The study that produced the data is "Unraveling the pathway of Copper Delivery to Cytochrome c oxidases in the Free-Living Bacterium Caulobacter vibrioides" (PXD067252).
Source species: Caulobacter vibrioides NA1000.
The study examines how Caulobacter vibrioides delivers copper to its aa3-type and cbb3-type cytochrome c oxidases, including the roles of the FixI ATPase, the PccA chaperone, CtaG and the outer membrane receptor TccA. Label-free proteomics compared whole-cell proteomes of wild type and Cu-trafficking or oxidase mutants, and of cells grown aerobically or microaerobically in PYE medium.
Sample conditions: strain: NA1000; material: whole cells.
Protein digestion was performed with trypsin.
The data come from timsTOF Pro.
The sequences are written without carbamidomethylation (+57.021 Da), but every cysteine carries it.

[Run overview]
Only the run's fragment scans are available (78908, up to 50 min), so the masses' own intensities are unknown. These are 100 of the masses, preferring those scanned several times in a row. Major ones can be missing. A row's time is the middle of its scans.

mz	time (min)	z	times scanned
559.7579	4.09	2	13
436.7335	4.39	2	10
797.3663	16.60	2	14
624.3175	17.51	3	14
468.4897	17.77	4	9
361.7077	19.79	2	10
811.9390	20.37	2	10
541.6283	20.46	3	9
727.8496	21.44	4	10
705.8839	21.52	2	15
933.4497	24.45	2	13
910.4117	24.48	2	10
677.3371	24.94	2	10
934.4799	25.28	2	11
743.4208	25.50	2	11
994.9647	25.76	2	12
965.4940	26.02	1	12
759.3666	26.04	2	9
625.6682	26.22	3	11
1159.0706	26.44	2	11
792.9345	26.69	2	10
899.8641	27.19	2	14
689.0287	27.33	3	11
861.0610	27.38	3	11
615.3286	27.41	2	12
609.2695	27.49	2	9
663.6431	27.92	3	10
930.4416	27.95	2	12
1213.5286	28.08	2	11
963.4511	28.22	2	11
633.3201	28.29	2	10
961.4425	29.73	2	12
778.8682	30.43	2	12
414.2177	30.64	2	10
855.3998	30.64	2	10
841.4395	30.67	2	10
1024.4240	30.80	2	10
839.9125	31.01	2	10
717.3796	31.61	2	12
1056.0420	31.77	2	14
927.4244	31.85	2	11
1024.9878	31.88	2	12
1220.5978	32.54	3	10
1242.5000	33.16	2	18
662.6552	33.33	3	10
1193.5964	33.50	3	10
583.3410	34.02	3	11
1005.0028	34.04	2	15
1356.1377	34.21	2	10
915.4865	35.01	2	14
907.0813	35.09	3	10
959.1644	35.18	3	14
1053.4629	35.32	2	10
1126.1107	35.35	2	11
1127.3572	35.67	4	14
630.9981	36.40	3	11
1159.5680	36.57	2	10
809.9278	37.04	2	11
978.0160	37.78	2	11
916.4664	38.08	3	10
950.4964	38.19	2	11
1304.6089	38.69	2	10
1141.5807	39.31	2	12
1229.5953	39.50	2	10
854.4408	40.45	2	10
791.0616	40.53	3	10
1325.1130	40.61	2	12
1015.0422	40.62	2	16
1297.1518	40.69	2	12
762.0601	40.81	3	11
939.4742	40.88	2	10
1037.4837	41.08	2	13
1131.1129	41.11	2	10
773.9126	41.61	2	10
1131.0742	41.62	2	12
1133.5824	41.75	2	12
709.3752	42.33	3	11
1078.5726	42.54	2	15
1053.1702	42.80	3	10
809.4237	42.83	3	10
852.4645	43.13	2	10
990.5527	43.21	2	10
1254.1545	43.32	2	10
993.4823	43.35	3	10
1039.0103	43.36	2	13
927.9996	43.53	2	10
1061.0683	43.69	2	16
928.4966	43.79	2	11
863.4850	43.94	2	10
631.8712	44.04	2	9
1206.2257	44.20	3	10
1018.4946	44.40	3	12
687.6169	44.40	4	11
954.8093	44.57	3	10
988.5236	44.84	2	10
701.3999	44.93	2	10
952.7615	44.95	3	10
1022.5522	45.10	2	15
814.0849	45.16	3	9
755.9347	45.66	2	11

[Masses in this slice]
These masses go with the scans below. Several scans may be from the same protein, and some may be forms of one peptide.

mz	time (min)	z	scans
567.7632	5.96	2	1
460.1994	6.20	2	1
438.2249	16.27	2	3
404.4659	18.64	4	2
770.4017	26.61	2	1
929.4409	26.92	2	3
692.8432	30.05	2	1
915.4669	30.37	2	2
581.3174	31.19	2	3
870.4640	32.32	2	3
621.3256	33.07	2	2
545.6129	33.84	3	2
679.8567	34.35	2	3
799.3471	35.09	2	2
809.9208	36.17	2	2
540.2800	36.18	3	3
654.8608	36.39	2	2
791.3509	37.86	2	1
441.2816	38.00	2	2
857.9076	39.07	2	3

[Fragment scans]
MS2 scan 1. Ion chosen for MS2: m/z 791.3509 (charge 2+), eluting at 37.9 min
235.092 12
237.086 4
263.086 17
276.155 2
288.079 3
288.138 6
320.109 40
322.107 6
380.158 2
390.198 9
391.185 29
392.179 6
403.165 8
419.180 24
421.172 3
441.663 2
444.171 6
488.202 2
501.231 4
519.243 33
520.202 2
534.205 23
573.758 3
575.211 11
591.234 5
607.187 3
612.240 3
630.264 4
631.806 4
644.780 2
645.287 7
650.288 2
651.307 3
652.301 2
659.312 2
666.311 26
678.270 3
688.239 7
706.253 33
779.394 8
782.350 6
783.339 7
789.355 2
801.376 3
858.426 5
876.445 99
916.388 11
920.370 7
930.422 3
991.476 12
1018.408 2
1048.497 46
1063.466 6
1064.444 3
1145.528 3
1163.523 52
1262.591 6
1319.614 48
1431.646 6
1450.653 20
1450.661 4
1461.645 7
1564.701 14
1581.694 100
Assignment: MMGVDGDPLFENEK
Chance of being right: 99%
Competing matches: none
From: Iron-sulfur cluster carrier protein (CCNA_02180, A0A0H3CBE0)
Ions assigned:
276.155  y2
390.198  y3
519.243  y4
666.311  y5
779.394  y6
876.445  y7
991.476  y8
1048.497  y9
1163.523  y10
1262.591  y11
631.806  y11²⁺
1319.614  y12
1450.653  y13
263.086  b2
320.109  b3
419.180  b4
534.205  b5
591.234  b6
706.253  b7
916.388  b9
1063.466  b10
501.231  y4-H2O
858.426  y7-H2O
573.758  y10-NH3²⁺
651.307  y12-H2O²⁺
688.239  b7-H2O
235.092  a2
391.185  a4
782.350  precursor-H2O²⁺
1581.694  precursor
288.138  int. MGV
403.165  int. MGVD
520.202  int. FENE

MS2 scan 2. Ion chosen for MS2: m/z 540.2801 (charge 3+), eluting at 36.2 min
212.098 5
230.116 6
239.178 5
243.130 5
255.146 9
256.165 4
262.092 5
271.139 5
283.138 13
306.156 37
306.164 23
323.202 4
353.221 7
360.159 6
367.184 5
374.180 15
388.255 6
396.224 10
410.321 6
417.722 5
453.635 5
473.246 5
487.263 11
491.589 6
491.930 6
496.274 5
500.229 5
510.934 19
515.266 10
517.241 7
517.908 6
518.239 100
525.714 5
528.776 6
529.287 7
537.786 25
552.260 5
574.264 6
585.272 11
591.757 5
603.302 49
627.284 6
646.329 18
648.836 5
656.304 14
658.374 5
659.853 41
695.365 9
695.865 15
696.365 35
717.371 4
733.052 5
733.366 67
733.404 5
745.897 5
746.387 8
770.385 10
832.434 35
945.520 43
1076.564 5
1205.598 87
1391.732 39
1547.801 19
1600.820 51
Assignment: AGTALMEIVSKPDMR
Chance of being right: 99%
Competing matches: none
From: Aspartyl/glutamyl-tRNA(Asn/Gln) amidotransferase subunit B (gatB, Q9A5L1)
Ions assigned:
306.156  y2
518.239  y4
646.329  y5
733.366  y6
367.184  y6²⁺
832.434  y7
945.520  y8
537.786  y9²⁺
1205.598  y10
603.302  y10²⁺
659.853  y11²⁺
695.365  y12²⁺
745.897  y13²⁺
1547.801  y14
230.116  b3
500.229  y4-H2O
528.776  y9-H2O²⁺
283.138  b4-H2O
396.224  b5-H2O
656.304  b7-H2O
648.836  b13-NH3²⁺
473.246  int. MEIV
695.865  y12²⁺ isotope

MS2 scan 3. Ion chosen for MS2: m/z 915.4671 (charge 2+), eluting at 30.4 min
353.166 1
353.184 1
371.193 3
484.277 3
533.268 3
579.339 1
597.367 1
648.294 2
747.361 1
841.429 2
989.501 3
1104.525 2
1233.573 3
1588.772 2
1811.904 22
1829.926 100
Assignment: QIEILEDGGKVDQETR
Chance of being right: 99%
Competing matches: none
From: Aspartyl/glutamyl-tRNA(Asn/Gln) amidotransferase subunit B (gatB, Q9A5L1)
Ions assigned:
533.268  y4
648.294  y5
747.361  y6
989.501  y9
1104.525  y10
1233.573  y11
1588.772  y14
371.193  b3
484.277  b4
841.429  b7
353.184  b3-H2O
1829.926  precursor

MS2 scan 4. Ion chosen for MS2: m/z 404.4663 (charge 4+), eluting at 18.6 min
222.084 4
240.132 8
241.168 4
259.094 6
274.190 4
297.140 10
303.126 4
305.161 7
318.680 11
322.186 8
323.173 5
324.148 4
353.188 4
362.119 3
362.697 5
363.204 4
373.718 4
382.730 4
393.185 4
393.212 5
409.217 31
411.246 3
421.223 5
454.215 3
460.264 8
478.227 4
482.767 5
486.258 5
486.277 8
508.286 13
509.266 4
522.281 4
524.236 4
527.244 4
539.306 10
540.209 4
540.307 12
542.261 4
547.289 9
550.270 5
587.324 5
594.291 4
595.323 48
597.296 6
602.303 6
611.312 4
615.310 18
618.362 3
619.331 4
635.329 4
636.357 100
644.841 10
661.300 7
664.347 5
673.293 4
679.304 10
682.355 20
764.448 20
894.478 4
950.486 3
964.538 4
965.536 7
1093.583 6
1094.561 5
Assignment: MVPPPEAEKPQHVR
Chance of being right: 99%
Competing matches: none
From: Iron-sulfur cluster carrier protein (CCNA_02180, A0A0H3CBE0)
Ions assigned:
274.190  y2
411.246  y3
539.306  y4
636.357  y5
318.680  y5²⁺
764.448  y6
382.730  y6²⁺
964.538  y8
482.767  y8²⁺
322.186  y8³⁺
1093.583  y9
547.289  y9²⁺
522.281  b5
619.331  y5-NH3
635.329  y11-H2O²⁺
594.291  b11-NH3²⁺
524.236  int. PPEAE

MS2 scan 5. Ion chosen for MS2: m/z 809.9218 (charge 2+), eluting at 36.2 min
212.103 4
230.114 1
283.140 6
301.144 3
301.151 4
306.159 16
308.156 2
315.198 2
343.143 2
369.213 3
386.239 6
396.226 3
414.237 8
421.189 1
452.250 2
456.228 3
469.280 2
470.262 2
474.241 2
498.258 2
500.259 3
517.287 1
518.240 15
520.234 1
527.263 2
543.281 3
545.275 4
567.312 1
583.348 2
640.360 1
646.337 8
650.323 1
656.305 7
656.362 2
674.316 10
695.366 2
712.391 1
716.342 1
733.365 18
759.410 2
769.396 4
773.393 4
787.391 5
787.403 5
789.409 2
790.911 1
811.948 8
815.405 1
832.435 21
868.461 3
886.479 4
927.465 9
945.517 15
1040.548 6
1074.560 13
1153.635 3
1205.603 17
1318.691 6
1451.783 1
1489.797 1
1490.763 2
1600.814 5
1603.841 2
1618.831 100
Same neutral mass as scan 2, in a different charge state and at about the same time. Shared peaks include that scan's y2, y4, y5, y6, y7, y8, y10 and y12²⁺.
Assignment: AGTALMEIVSKPDMR
Chance of being right: 99%
Competing matches: none
From: Aspartyl/glutamyl-tRNA(Asn/Gln) amidotransferase subunit B (gatB, Q9A5L1)
Ions assigned:
306.159  y2
421.189  y3
518.240  y4
646.337  y5
733.365  y6
832.435  y7
945.517  y8
1074.560  y9
1205.603  y10
1318.691  y11
695.366  y12²⁺
1490.763  y13
230.114  b3
301.151  b4
414.237  b5
545.275  b6
674.316  b7
787.403  b8
886.479  b9
716.342  y6-NH3
815.405  y7-NH3
212.103  b3-H2O
283.140  b4-H2O
396.226  b5-H2O
527.263  b6-H2O
656.305  b7-H2O
769.396  b8-H2O
868.461  b9-H2O
386.239  a5
759.410  a8
1618.831  precursor

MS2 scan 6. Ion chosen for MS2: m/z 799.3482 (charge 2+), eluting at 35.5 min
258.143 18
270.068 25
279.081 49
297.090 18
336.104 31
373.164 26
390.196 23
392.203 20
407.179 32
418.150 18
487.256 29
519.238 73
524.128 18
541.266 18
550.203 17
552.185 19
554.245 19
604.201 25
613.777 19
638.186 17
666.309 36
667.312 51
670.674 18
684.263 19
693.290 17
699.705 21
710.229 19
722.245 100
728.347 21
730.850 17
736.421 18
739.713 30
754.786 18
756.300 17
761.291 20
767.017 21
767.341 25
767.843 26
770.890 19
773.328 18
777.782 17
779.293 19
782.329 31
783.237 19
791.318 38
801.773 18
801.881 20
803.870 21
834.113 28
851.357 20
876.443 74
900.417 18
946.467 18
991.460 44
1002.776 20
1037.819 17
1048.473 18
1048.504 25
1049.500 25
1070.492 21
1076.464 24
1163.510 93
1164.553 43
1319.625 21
Assignment: MM[+15.9949]GVDGDPLFENEK
Chance of being right: 50%
Competing matches: M[+15.9949]MGVDGDPLFENEK (50%)
From: Iron-sulfur cluster carrier protein (CCNA_02180, A0A0H3CBE0)
Ions assigned for the leading candidate:
390.196  y3
519.238  y4
666.309  y5
876.443  y7
991.460  y8
1048.504  y9
1163.510  y10
1319.625  y12
279.081  b2
336.104  b3
550.203  b5
722.245  b7
258.143  y2-H2O
373.164  y3-NH3
767.341  precursor-CH4SO²⁺
487.256  int. PLFE
767.843  precursor-CH4SO²⁺ isotope
1049.500  y9 isotope

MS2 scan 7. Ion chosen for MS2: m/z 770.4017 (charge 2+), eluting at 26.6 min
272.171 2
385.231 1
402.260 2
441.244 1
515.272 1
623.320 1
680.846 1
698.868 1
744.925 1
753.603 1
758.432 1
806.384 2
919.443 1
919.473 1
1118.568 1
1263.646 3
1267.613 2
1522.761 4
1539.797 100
Assignment: YIQQAIEYEARR
Chance of being right: 60%
Competing matches: none
From: Aspartyl/glutamyl-tRNA(Asn/Gln) amidotransferase subunit B (gatB, Q9A5L1), if the peptide is right
Ions assigned:
402.260  y3
1263.646  y10
385.231  y3-NH3
806.384  y6-NH3
919.473  y7-NH3
1118.568  y9-NH3
623.320  y10-H2O²⁺
1539.797  precursor

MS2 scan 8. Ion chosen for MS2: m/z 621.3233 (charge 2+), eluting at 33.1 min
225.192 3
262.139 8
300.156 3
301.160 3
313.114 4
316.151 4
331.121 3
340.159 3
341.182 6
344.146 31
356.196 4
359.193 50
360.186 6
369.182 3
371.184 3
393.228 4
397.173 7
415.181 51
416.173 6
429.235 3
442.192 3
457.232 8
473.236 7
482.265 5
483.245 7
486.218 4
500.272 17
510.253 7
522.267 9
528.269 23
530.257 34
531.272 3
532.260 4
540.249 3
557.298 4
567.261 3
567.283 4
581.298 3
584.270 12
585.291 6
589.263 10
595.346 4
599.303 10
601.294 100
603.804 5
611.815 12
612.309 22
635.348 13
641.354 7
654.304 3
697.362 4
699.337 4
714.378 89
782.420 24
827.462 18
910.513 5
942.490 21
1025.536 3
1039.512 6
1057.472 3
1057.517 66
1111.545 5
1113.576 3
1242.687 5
Assignment: AIDDLIAGNPDK
Chance of being right: 99%
Competing matches: none
From: Aspartyl/glutamyl-tRNA(Asn/Gln) amidotransferase subunit B (gatB, Q9A5L1)
Ions assigned:
262.139  y2
359.193  y3
473.236  y4
530.257  y5
601.294  y6
714.378  y7
827.462  y8
942.490  y9
1057.517  y10
300.156  b3
415.181  b4
528.269  b5
641.354  b6
341.182  y3-H2O
584.270  y6-NH3
1039.512  y10-H2O
397.173  b4-H2O
510.253  b5-H2O
500.272  a5
344.146  int. IDD
457.232  int. IDDL
Another precursor seems to contribute: QSDKFLEAFR, charge 2, m/z 620.82; its peaks: y3 393.228, y4 522.267, y5 635.348, y6 782.420, y7 910.513, y8 1025.536

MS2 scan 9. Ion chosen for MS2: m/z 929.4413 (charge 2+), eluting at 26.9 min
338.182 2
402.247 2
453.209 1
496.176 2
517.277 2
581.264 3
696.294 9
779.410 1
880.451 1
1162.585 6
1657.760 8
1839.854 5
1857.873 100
Assignment: SLHDQDPNATYVDLNR
Chance of being right: 99%
Competing matches: none
From: Aspartyl/glutamyl-tRNA(Asn/Gln) amidotransferase subunit B (gatB, Q9A5L1)
Ions assigned:
402.247  y3
517.277  y4
779.410  y6
880.451  y7
1162.585  y10
1657.760  y14
338.182  b3
453.209  b4
581.264  b5
696.294  b6
1857.873  precursor
496.176  int. HDQD

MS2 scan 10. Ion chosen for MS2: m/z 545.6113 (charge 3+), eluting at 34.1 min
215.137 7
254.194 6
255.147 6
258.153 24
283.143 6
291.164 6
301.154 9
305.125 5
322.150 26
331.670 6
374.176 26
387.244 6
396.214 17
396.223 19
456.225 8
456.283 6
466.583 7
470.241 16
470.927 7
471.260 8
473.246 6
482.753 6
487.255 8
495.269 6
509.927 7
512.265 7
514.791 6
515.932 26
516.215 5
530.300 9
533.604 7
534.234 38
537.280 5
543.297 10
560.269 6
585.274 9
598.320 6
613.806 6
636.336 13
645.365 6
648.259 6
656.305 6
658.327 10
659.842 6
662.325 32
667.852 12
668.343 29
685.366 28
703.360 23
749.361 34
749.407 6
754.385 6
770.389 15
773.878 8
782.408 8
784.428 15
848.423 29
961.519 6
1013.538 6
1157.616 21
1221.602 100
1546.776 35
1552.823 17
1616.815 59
Compared with scan 5, this peptide measures about 15.98 Da heavier. The peaks in common include that scan's b4. Moved by the same mass: that scan's y2 to 322.150, y4 to 534.234, y5 to 662.325, y6 to 749.361, y7 to 848.423.
Assignment: AGTALMEIVSKPDM[+15.9949]R
Chance of being right: 99%
Competing matches: none
From: Aspartyl/glutamyl-tRNA(Asn/Gln) amidotransferase subunit B (gatB, Q9A5L1)
Ions assigned:
322.150  y2
534.234  y4
662.325  y5
331.670  y5²⁺
749.361  y6
848.423  y7
961.519  y8
1221.602  y10
667.852  y11²⁺
703.360  y12²⁺
782.408  y14²⁺
301.154  b4
305.125  y2-NH3
470.241  y4-CH4SO
516.215  y4-H2O
685.366  y6-CH4SO
784.428  y7-CH4SO
1546.776  y14-NH3
773.878  y14-NH3²⁺
283.143  b4-H2O
396.223  b5-H2O
656.305  b7-H2O
374.176  int. LME
473.246  int. MEIV

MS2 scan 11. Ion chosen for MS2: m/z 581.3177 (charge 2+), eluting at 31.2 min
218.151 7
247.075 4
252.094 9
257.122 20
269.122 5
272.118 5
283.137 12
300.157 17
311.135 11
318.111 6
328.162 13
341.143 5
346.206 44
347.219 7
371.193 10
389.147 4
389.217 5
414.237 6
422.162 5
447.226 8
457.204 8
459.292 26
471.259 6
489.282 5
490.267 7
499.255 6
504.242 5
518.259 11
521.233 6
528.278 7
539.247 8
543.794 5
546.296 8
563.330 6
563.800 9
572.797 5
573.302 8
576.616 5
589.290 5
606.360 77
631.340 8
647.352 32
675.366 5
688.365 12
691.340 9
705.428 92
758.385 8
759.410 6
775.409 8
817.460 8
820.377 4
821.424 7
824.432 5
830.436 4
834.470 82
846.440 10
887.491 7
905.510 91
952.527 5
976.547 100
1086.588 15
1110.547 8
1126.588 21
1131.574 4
Assignment: GQAAEVFIGAAK
Chance of being right: 99%
Competing matches: none
From: Iron-sulfur cluster carrier protein (CCNA_02180, A0A0H3CBE0)
Ions assigned:
218.151  y2
346.206  y4
459.292  y5
606.360  y6
705.428  y7
834.470  y8
905.510  y9
976.547  y10
257.122  b3
328.162  b4
457.204  b5
887.491  y9-H2O
1086.588  y11-H2O
543.794  y11-H2O²⁺
311.135  b4-NH3
539.247  b6-NH3
572.797  precursor-NH3²⁺
300.157  int. AEV
371.193  int. AAEV
389.217  int. FIGA
447.226  int. AEVF

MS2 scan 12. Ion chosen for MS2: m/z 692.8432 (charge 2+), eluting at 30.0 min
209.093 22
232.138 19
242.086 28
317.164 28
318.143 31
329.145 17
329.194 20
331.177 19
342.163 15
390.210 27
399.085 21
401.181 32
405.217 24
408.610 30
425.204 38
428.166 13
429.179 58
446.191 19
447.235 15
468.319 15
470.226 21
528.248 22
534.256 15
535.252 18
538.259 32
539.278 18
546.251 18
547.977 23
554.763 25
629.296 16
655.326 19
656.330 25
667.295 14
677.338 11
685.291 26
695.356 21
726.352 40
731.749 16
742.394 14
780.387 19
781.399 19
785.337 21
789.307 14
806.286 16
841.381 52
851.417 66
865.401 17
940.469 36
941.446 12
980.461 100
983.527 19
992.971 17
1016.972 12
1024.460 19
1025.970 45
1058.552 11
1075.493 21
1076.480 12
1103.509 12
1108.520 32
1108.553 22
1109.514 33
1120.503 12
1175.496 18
Assignment: YIQQ[+0.9840]AIEYEAR
Chance of being right: 99%
Competing matches: none
From: Aspartyl/glutamyl-tRNA(Asn/Gln) amidotransferase subunit B (gatB, Q9A5L1)
Ions assigned:
538.259  y4
667.295  y5
780.387  y6
851.417  y7
980.461  y8
1108.520  y9
554.763  y9²⁺
405.217  b3
534.256  b4
546.251  y9-NH3²⁺
329.145  int. QQ[+0.9840]A
1109.514  y9 isotope

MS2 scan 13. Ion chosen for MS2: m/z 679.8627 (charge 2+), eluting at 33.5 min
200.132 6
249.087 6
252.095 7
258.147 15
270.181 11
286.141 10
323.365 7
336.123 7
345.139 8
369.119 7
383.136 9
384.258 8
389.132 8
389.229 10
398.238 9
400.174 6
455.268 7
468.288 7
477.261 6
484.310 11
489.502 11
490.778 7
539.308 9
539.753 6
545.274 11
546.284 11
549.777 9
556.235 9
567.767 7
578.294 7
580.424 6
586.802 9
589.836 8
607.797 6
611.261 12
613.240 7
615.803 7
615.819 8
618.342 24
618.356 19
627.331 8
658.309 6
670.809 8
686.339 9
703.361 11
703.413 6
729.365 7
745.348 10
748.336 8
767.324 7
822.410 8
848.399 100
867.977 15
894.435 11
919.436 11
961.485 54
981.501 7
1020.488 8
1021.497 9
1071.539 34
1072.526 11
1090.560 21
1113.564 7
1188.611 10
Assignment: GLVQIN[+0.9840]DTGAIEK
Chance of being right: 85%
Competing matches: none
From: Aspartyl/glutamyl-tRNA(Asn/Gln) amidotransferase subunit B (gatB, Q9A5L1)
Ions assigned:
618.342  y6
848.399  y8
961.485  y9
545.274  y10²⁺
1188.611  y11
270.181  b3
398.238  b4
258.147  y2-H2O
1071.539  y10-H2O
345.139  int. DTGA
389.132  int. N[+0.9840]DTG

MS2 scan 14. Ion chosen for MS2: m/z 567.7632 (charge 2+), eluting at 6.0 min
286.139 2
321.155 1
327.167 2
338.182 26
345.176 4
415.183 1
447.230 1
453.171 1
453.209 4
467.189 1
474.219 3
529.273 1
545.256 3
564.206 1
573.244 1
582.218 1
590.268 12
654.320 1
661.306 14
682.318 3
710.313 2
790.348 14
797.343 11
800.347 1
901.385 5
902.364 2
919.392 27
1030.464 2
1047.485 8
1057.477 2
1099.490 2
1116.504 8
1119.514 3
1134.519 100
Assignment: SKEEAHDYR
Chance of being right: 99%
Competing matches: none
From: Aspartyl/glutamyl-tRNA(Asn/Gln) amidotransferase subunit B (gatB, Q9A5L1)
Ions assigned:
338.182  y2
453.209  y3
590.268  y4
661.306  y5
790.348  y6
919.392  y7
1047.485  y8
345.176  b3
474.219  b4
545.256  b5
682.318  b6
797.343  b7
321.155  y2-NH3
573.244  y4-NH3
901.385  y7-H2O
902.364  y7-NH3
1030.464  y8-NH3
327.167  b3-H2O
654.320  a6
1134.519  precursor
453.171  int. EAHD
467.189  int. EEAH

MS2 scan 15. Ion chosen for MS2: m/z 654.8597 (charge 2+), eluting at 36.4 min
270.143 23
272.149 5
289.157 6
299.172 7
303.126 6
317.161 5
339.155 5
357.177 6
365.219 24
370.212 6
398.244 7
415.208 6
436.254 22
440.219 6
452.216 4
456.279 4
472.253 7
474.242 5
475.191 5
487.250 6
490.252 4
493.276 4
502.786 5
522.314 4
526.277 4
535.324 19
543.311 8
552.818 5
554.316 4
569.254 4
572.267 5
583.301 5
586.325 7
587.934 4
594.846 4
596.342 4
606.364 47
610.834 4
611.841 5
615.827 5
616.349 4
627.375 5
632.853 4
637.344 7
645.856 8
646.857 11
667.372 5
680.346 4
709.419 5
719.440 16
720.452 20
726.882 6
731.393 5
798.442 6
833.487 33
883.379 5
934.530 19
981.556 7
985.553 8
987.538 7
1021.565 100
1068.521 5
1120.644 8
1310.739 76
Assignment: STVSTNLAVAFAK
Chance of being right: 99%
Competing matches: none
From: Iron-sulfur cluster carrier protein (CCNA_02180, A0A0H3CBE0)
Ions assigned:
365.219  y3
436.254  y4
535.324  y5
606.364  y6
719.440  y7
833.487  y8
934.530  y9
1021.565  y10
1120.644  y11
270.143  b3-H2O
357.177  b4-H2O
572.267  b6-H2O
645.856  precursor-H2O²⁺
299.172  int. NLA

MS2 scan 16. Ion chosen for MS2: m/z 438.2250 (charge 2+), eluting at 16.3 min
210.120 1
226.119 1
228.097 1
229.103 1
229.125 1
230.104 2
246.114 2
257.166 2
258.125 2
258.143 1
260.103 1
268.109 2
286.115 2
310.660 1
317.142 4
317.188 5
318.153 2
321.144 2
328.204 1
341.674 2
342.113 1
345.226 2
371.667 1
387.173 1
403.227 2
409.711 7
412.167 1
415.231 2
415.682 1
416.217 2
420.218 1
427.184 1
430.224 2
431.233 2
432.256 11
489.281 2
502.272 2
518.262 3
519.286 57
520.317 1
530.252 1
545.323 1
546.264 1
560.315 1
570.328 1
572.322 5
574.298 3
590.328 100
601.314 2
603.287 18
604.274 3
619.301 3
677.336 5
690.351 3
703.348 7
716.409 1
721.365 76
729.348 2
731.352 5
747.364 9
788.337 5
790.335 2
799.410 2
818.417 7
Assignment: GPMASSAVR
Chance of being right: 99%
Competing matches: none
From: Iron-sulfur cluster carrier protein (CCNA_02180, A0A0H3CBE0)
Ions assigned:
345.226  y3
432.256  y4
519.286  y5
590.328  y6
721.365  y7
818.417  y8
409.711  y8²⁺
415.231  y4-NH3
703.348  y7-H2O
268.109  b3-H2O
258.125  a3
258.143  int. SAV
317.142  int. ASSA

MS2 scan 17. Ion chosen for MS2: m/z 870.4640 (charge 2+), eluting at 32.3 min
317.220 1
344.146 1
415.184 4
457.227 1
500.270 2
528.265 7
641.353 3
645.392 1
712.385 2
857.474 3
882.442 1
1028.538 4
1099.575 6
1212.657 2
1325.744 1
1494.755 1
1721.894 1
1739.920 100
Relative to scan 8, this peptide measures about 498.28 Da heavier. Recurring here: scan 8's b4, b5 and b6. Shifted by that mass: scan 8's y3 to 857.474 (y8 here), y5 to 1028.538 (y10 here), y6 to 1099.575 (y11 here), y7 to 1212.657 (y12 here), y8 to 1325.744 (y13 here).
Assignment: AIDDLIAGNPDKAEAVK
Chance of being right: 99%
Competing matches: none
From: Aspartyl/glutamyl-tRNA(Asn/Gln) amidotransferase subunit B (gatB, Q9A5L1)
Ions assigned:
317.220  y3
645.392  y6
857.474  y8
1028.538  y10
1099.575  y11
1212.657  y12
1325.744  y13
415.184  b4
528.265  b5
641.353  b6
712.385  b7
1494.755  b15
500.270  y5-NH3
1739.920  precursor
344.146  int. IDD
457.227  int. IDDL

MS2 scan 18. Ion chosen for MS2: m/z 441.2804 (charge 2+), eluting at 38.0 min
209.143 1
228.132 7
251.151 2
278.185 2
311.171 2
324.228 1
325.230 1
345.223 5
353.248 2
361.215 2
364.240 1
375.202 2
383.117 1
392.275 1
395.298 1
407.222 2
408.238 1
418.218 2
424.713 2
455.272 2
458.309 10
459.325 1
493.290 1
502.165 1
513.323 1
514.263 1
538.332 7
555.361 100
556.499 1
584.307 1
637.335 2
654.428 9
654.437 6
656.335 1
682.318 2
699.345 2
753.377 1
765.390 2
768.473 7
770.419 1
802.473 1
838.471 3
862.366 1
Assignment: LNVPLLGR
Chance of being right: 99%
Competing matches: none
From: Iron-sulfur cluster carrier protein (CCNA_02180, A0A0H3CBE0)
Ions assigned:
345.223  y3
458.309  y4
555.361  y5
278.185  y5²⁺
654.428  y6
768.473  y7
228.132  b2
538.332  y5-NH3
407.222  b4-NH3
311.171  int. NVP
324.228  int. PLL

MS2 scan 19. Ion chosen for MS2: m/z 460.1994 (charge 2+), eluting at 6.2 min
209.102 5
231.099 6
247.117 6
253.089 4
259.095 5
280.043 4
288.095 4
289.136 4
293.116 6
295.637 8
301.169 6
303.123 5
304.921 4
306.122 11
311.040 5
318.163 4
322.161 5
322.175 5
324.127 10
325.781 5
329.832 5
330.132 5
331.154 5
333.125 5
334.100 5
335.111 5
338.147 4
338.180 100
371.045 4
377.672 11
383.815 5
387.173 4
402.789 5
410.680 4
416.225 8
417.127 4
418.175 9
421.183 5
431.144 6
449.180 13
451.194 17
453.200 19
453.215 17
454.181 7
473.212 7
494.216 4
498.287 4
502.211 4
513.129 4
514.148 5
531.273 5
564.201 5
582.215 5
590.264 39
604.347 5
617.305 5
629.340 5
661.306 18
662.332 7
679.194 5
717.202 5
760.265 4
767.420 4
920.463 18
Against scan 14, the neutral mass is about 215.13 Da lighter. The peaks in common include scan 14's y2, y3, y4 and y5. Moved by the same mass: that scan's b4 to 259.095 (b2 here), b5 to 330.132 (b3 here), b7 to 582.215 (b5 here).
Assignment: EEAHDYR
Chance of being right: 95%
Competing matches: none
From: Aspartyl/glutamyl-tRNA(Asn/Gln) amidotransferase subunit B (gatB, Q9A5L1)
Ions assigned:
338.180  y2
453.215  y3
590.264  y4
295.637  y4²⁺
661.306  y5
331.154  y5²⁺
259.095  b2
330.132  b3
582.215  b5
449.180  b4-H2O
564.201  b5-H2O
231.099  a2
451.194  precursor-H2O²⁺
209.102  int. AH
338.147  int. EAH

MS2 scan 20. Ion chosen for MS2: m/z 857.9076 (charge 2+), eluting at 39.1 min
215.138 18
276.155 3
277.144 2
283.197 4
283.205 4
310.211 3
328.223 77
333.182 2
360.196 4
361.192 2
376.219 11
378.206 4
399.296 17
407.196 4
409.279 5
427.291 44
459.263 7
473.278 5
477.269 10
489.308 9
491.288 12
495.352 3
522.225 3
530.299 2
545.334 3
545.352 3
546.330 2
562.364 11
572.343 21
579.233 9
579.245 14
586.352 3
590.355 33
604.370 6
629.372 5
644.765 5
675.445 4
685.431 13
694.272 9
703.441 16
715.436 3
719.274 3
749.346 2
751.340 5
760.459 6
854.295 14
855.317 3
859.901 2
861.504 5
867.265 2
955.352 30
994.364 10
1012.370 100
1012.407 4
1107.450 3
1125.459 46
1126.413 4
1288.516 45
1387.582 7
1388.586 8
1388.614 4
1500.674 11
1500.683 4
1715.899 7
Assignment: TILVYLGTCDGDMEK
Chance of being right: 99%
Competing matches: none
From: Aspartyl/glutamyl-tRNA(Asn/Gln) amidotransferase subunit B (gatB, Q9A5L1)
Ions assigned:
276.155  y2
407.196  y3
522.225  y4
579.245  y5
694.272  y6
854.295  y7
955.352  y8
1012.370  y9
1125.459  y10
1288.516  y11
644.765  y11²⁺
1387.582  y12
1500.674  y13
215.138  b2
328.223  b3
427.291  b4
590.355  b5
703.441  b6
760.459  b7
861.504  b8
994.364  y9-H2O
1107.450  y10-H2O
310.211  b3-H2O
409.279  b4-H2O
572.343  b5-H2O
685.431  b6-H2O
399.296  a4
562.364  a5
675.445  a6
489.308  int. ILVY
1388.586  y12 isotope

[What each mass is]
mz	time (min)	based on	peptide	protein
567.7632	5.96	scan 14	SKEEAHDYR	gatB
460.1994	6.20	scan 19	EEAHDYR	gatB
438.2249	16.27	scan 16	GPMASSAVR	Iron-sulfur cluster carrier protein (A0A0H3CBE0)
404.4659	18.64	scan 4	MVPPPEAEKPQHVR	Iron-sulfur cluster carrier protein (A0A0H3CBE0)
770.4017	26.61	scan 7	YIQQAIEYEARR (uncertain)	gatB, if the peptide is right
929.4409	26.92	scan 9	SLHDQDPNATYVDLNR	gatB
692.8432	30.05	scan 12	YIQQ[+0.9840]AIEYEAR	gatB
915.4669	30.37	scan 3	QIEILEDGGKVDQETR	gatB
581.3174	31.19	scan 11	GQAAEVFIGAAK	Iron-sulfur cluster carrier protein (A0A0H3CBE0)
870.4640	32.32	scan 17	AIDDLIAGNPDKAEAVK	gatB
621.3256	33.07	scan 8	AIDDLIAGNPDK	gatB
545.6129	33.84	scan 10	AGTALMEIVSKPDM[+15.9949]R	gatB
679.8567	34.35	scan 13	GLVQIN[+0.9840]DTGAIEK	gatB
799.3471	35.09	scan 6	MM[+15.9949]GVDGDPLFENEK (site uncertain)	Iron-sulfur cluster carrier protein (A0A0H3CBE0)
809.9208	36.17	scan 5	AGTALMEIVSKPDMR	gatB
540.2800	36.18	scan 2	AGTALMEIVSKPDMR	gatB
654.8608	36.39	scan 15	STVSTNLAVAFAK	Iron-sulfur cluster carrier protein (A0A0H3CBE0)
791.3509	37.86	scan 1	MMGVDGDPLFENEK	Iron-sulfur cluster carrier protein (A0A0H3CBE0)
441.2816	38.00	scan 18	LNVPLLGR	Iron-sulfur cluster carrier protein (A0A0H3CBE0)
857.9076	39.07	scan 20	TILVYLGTCDGDMEK	gatB

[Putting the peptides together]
- Scans 1, 4, 6, 11, 15, 16 and 18: 6 peptides of Iron-sulfur cluster carrier protein (CCNA_02180, A0A0H3CBE0). These scans cover residues 103-116, 131-143, 163-176, 204-212, 316-323 and 347-358 of its 366 residues.
- Scans 2, 3, 5, 8, 9, 10, 12, 13, 14, 17, 19 and 20: 10 peptides of Aspartyl/glutamyl-tRNA(Asn/Gln) amidotransferase subunit B (gatB, Q9A5L1). These scans cover residues 143-173, 187-201, 244-254, 256-271, 285-293 and 432-461 of its 498 residues. Scan 7 may belong here too.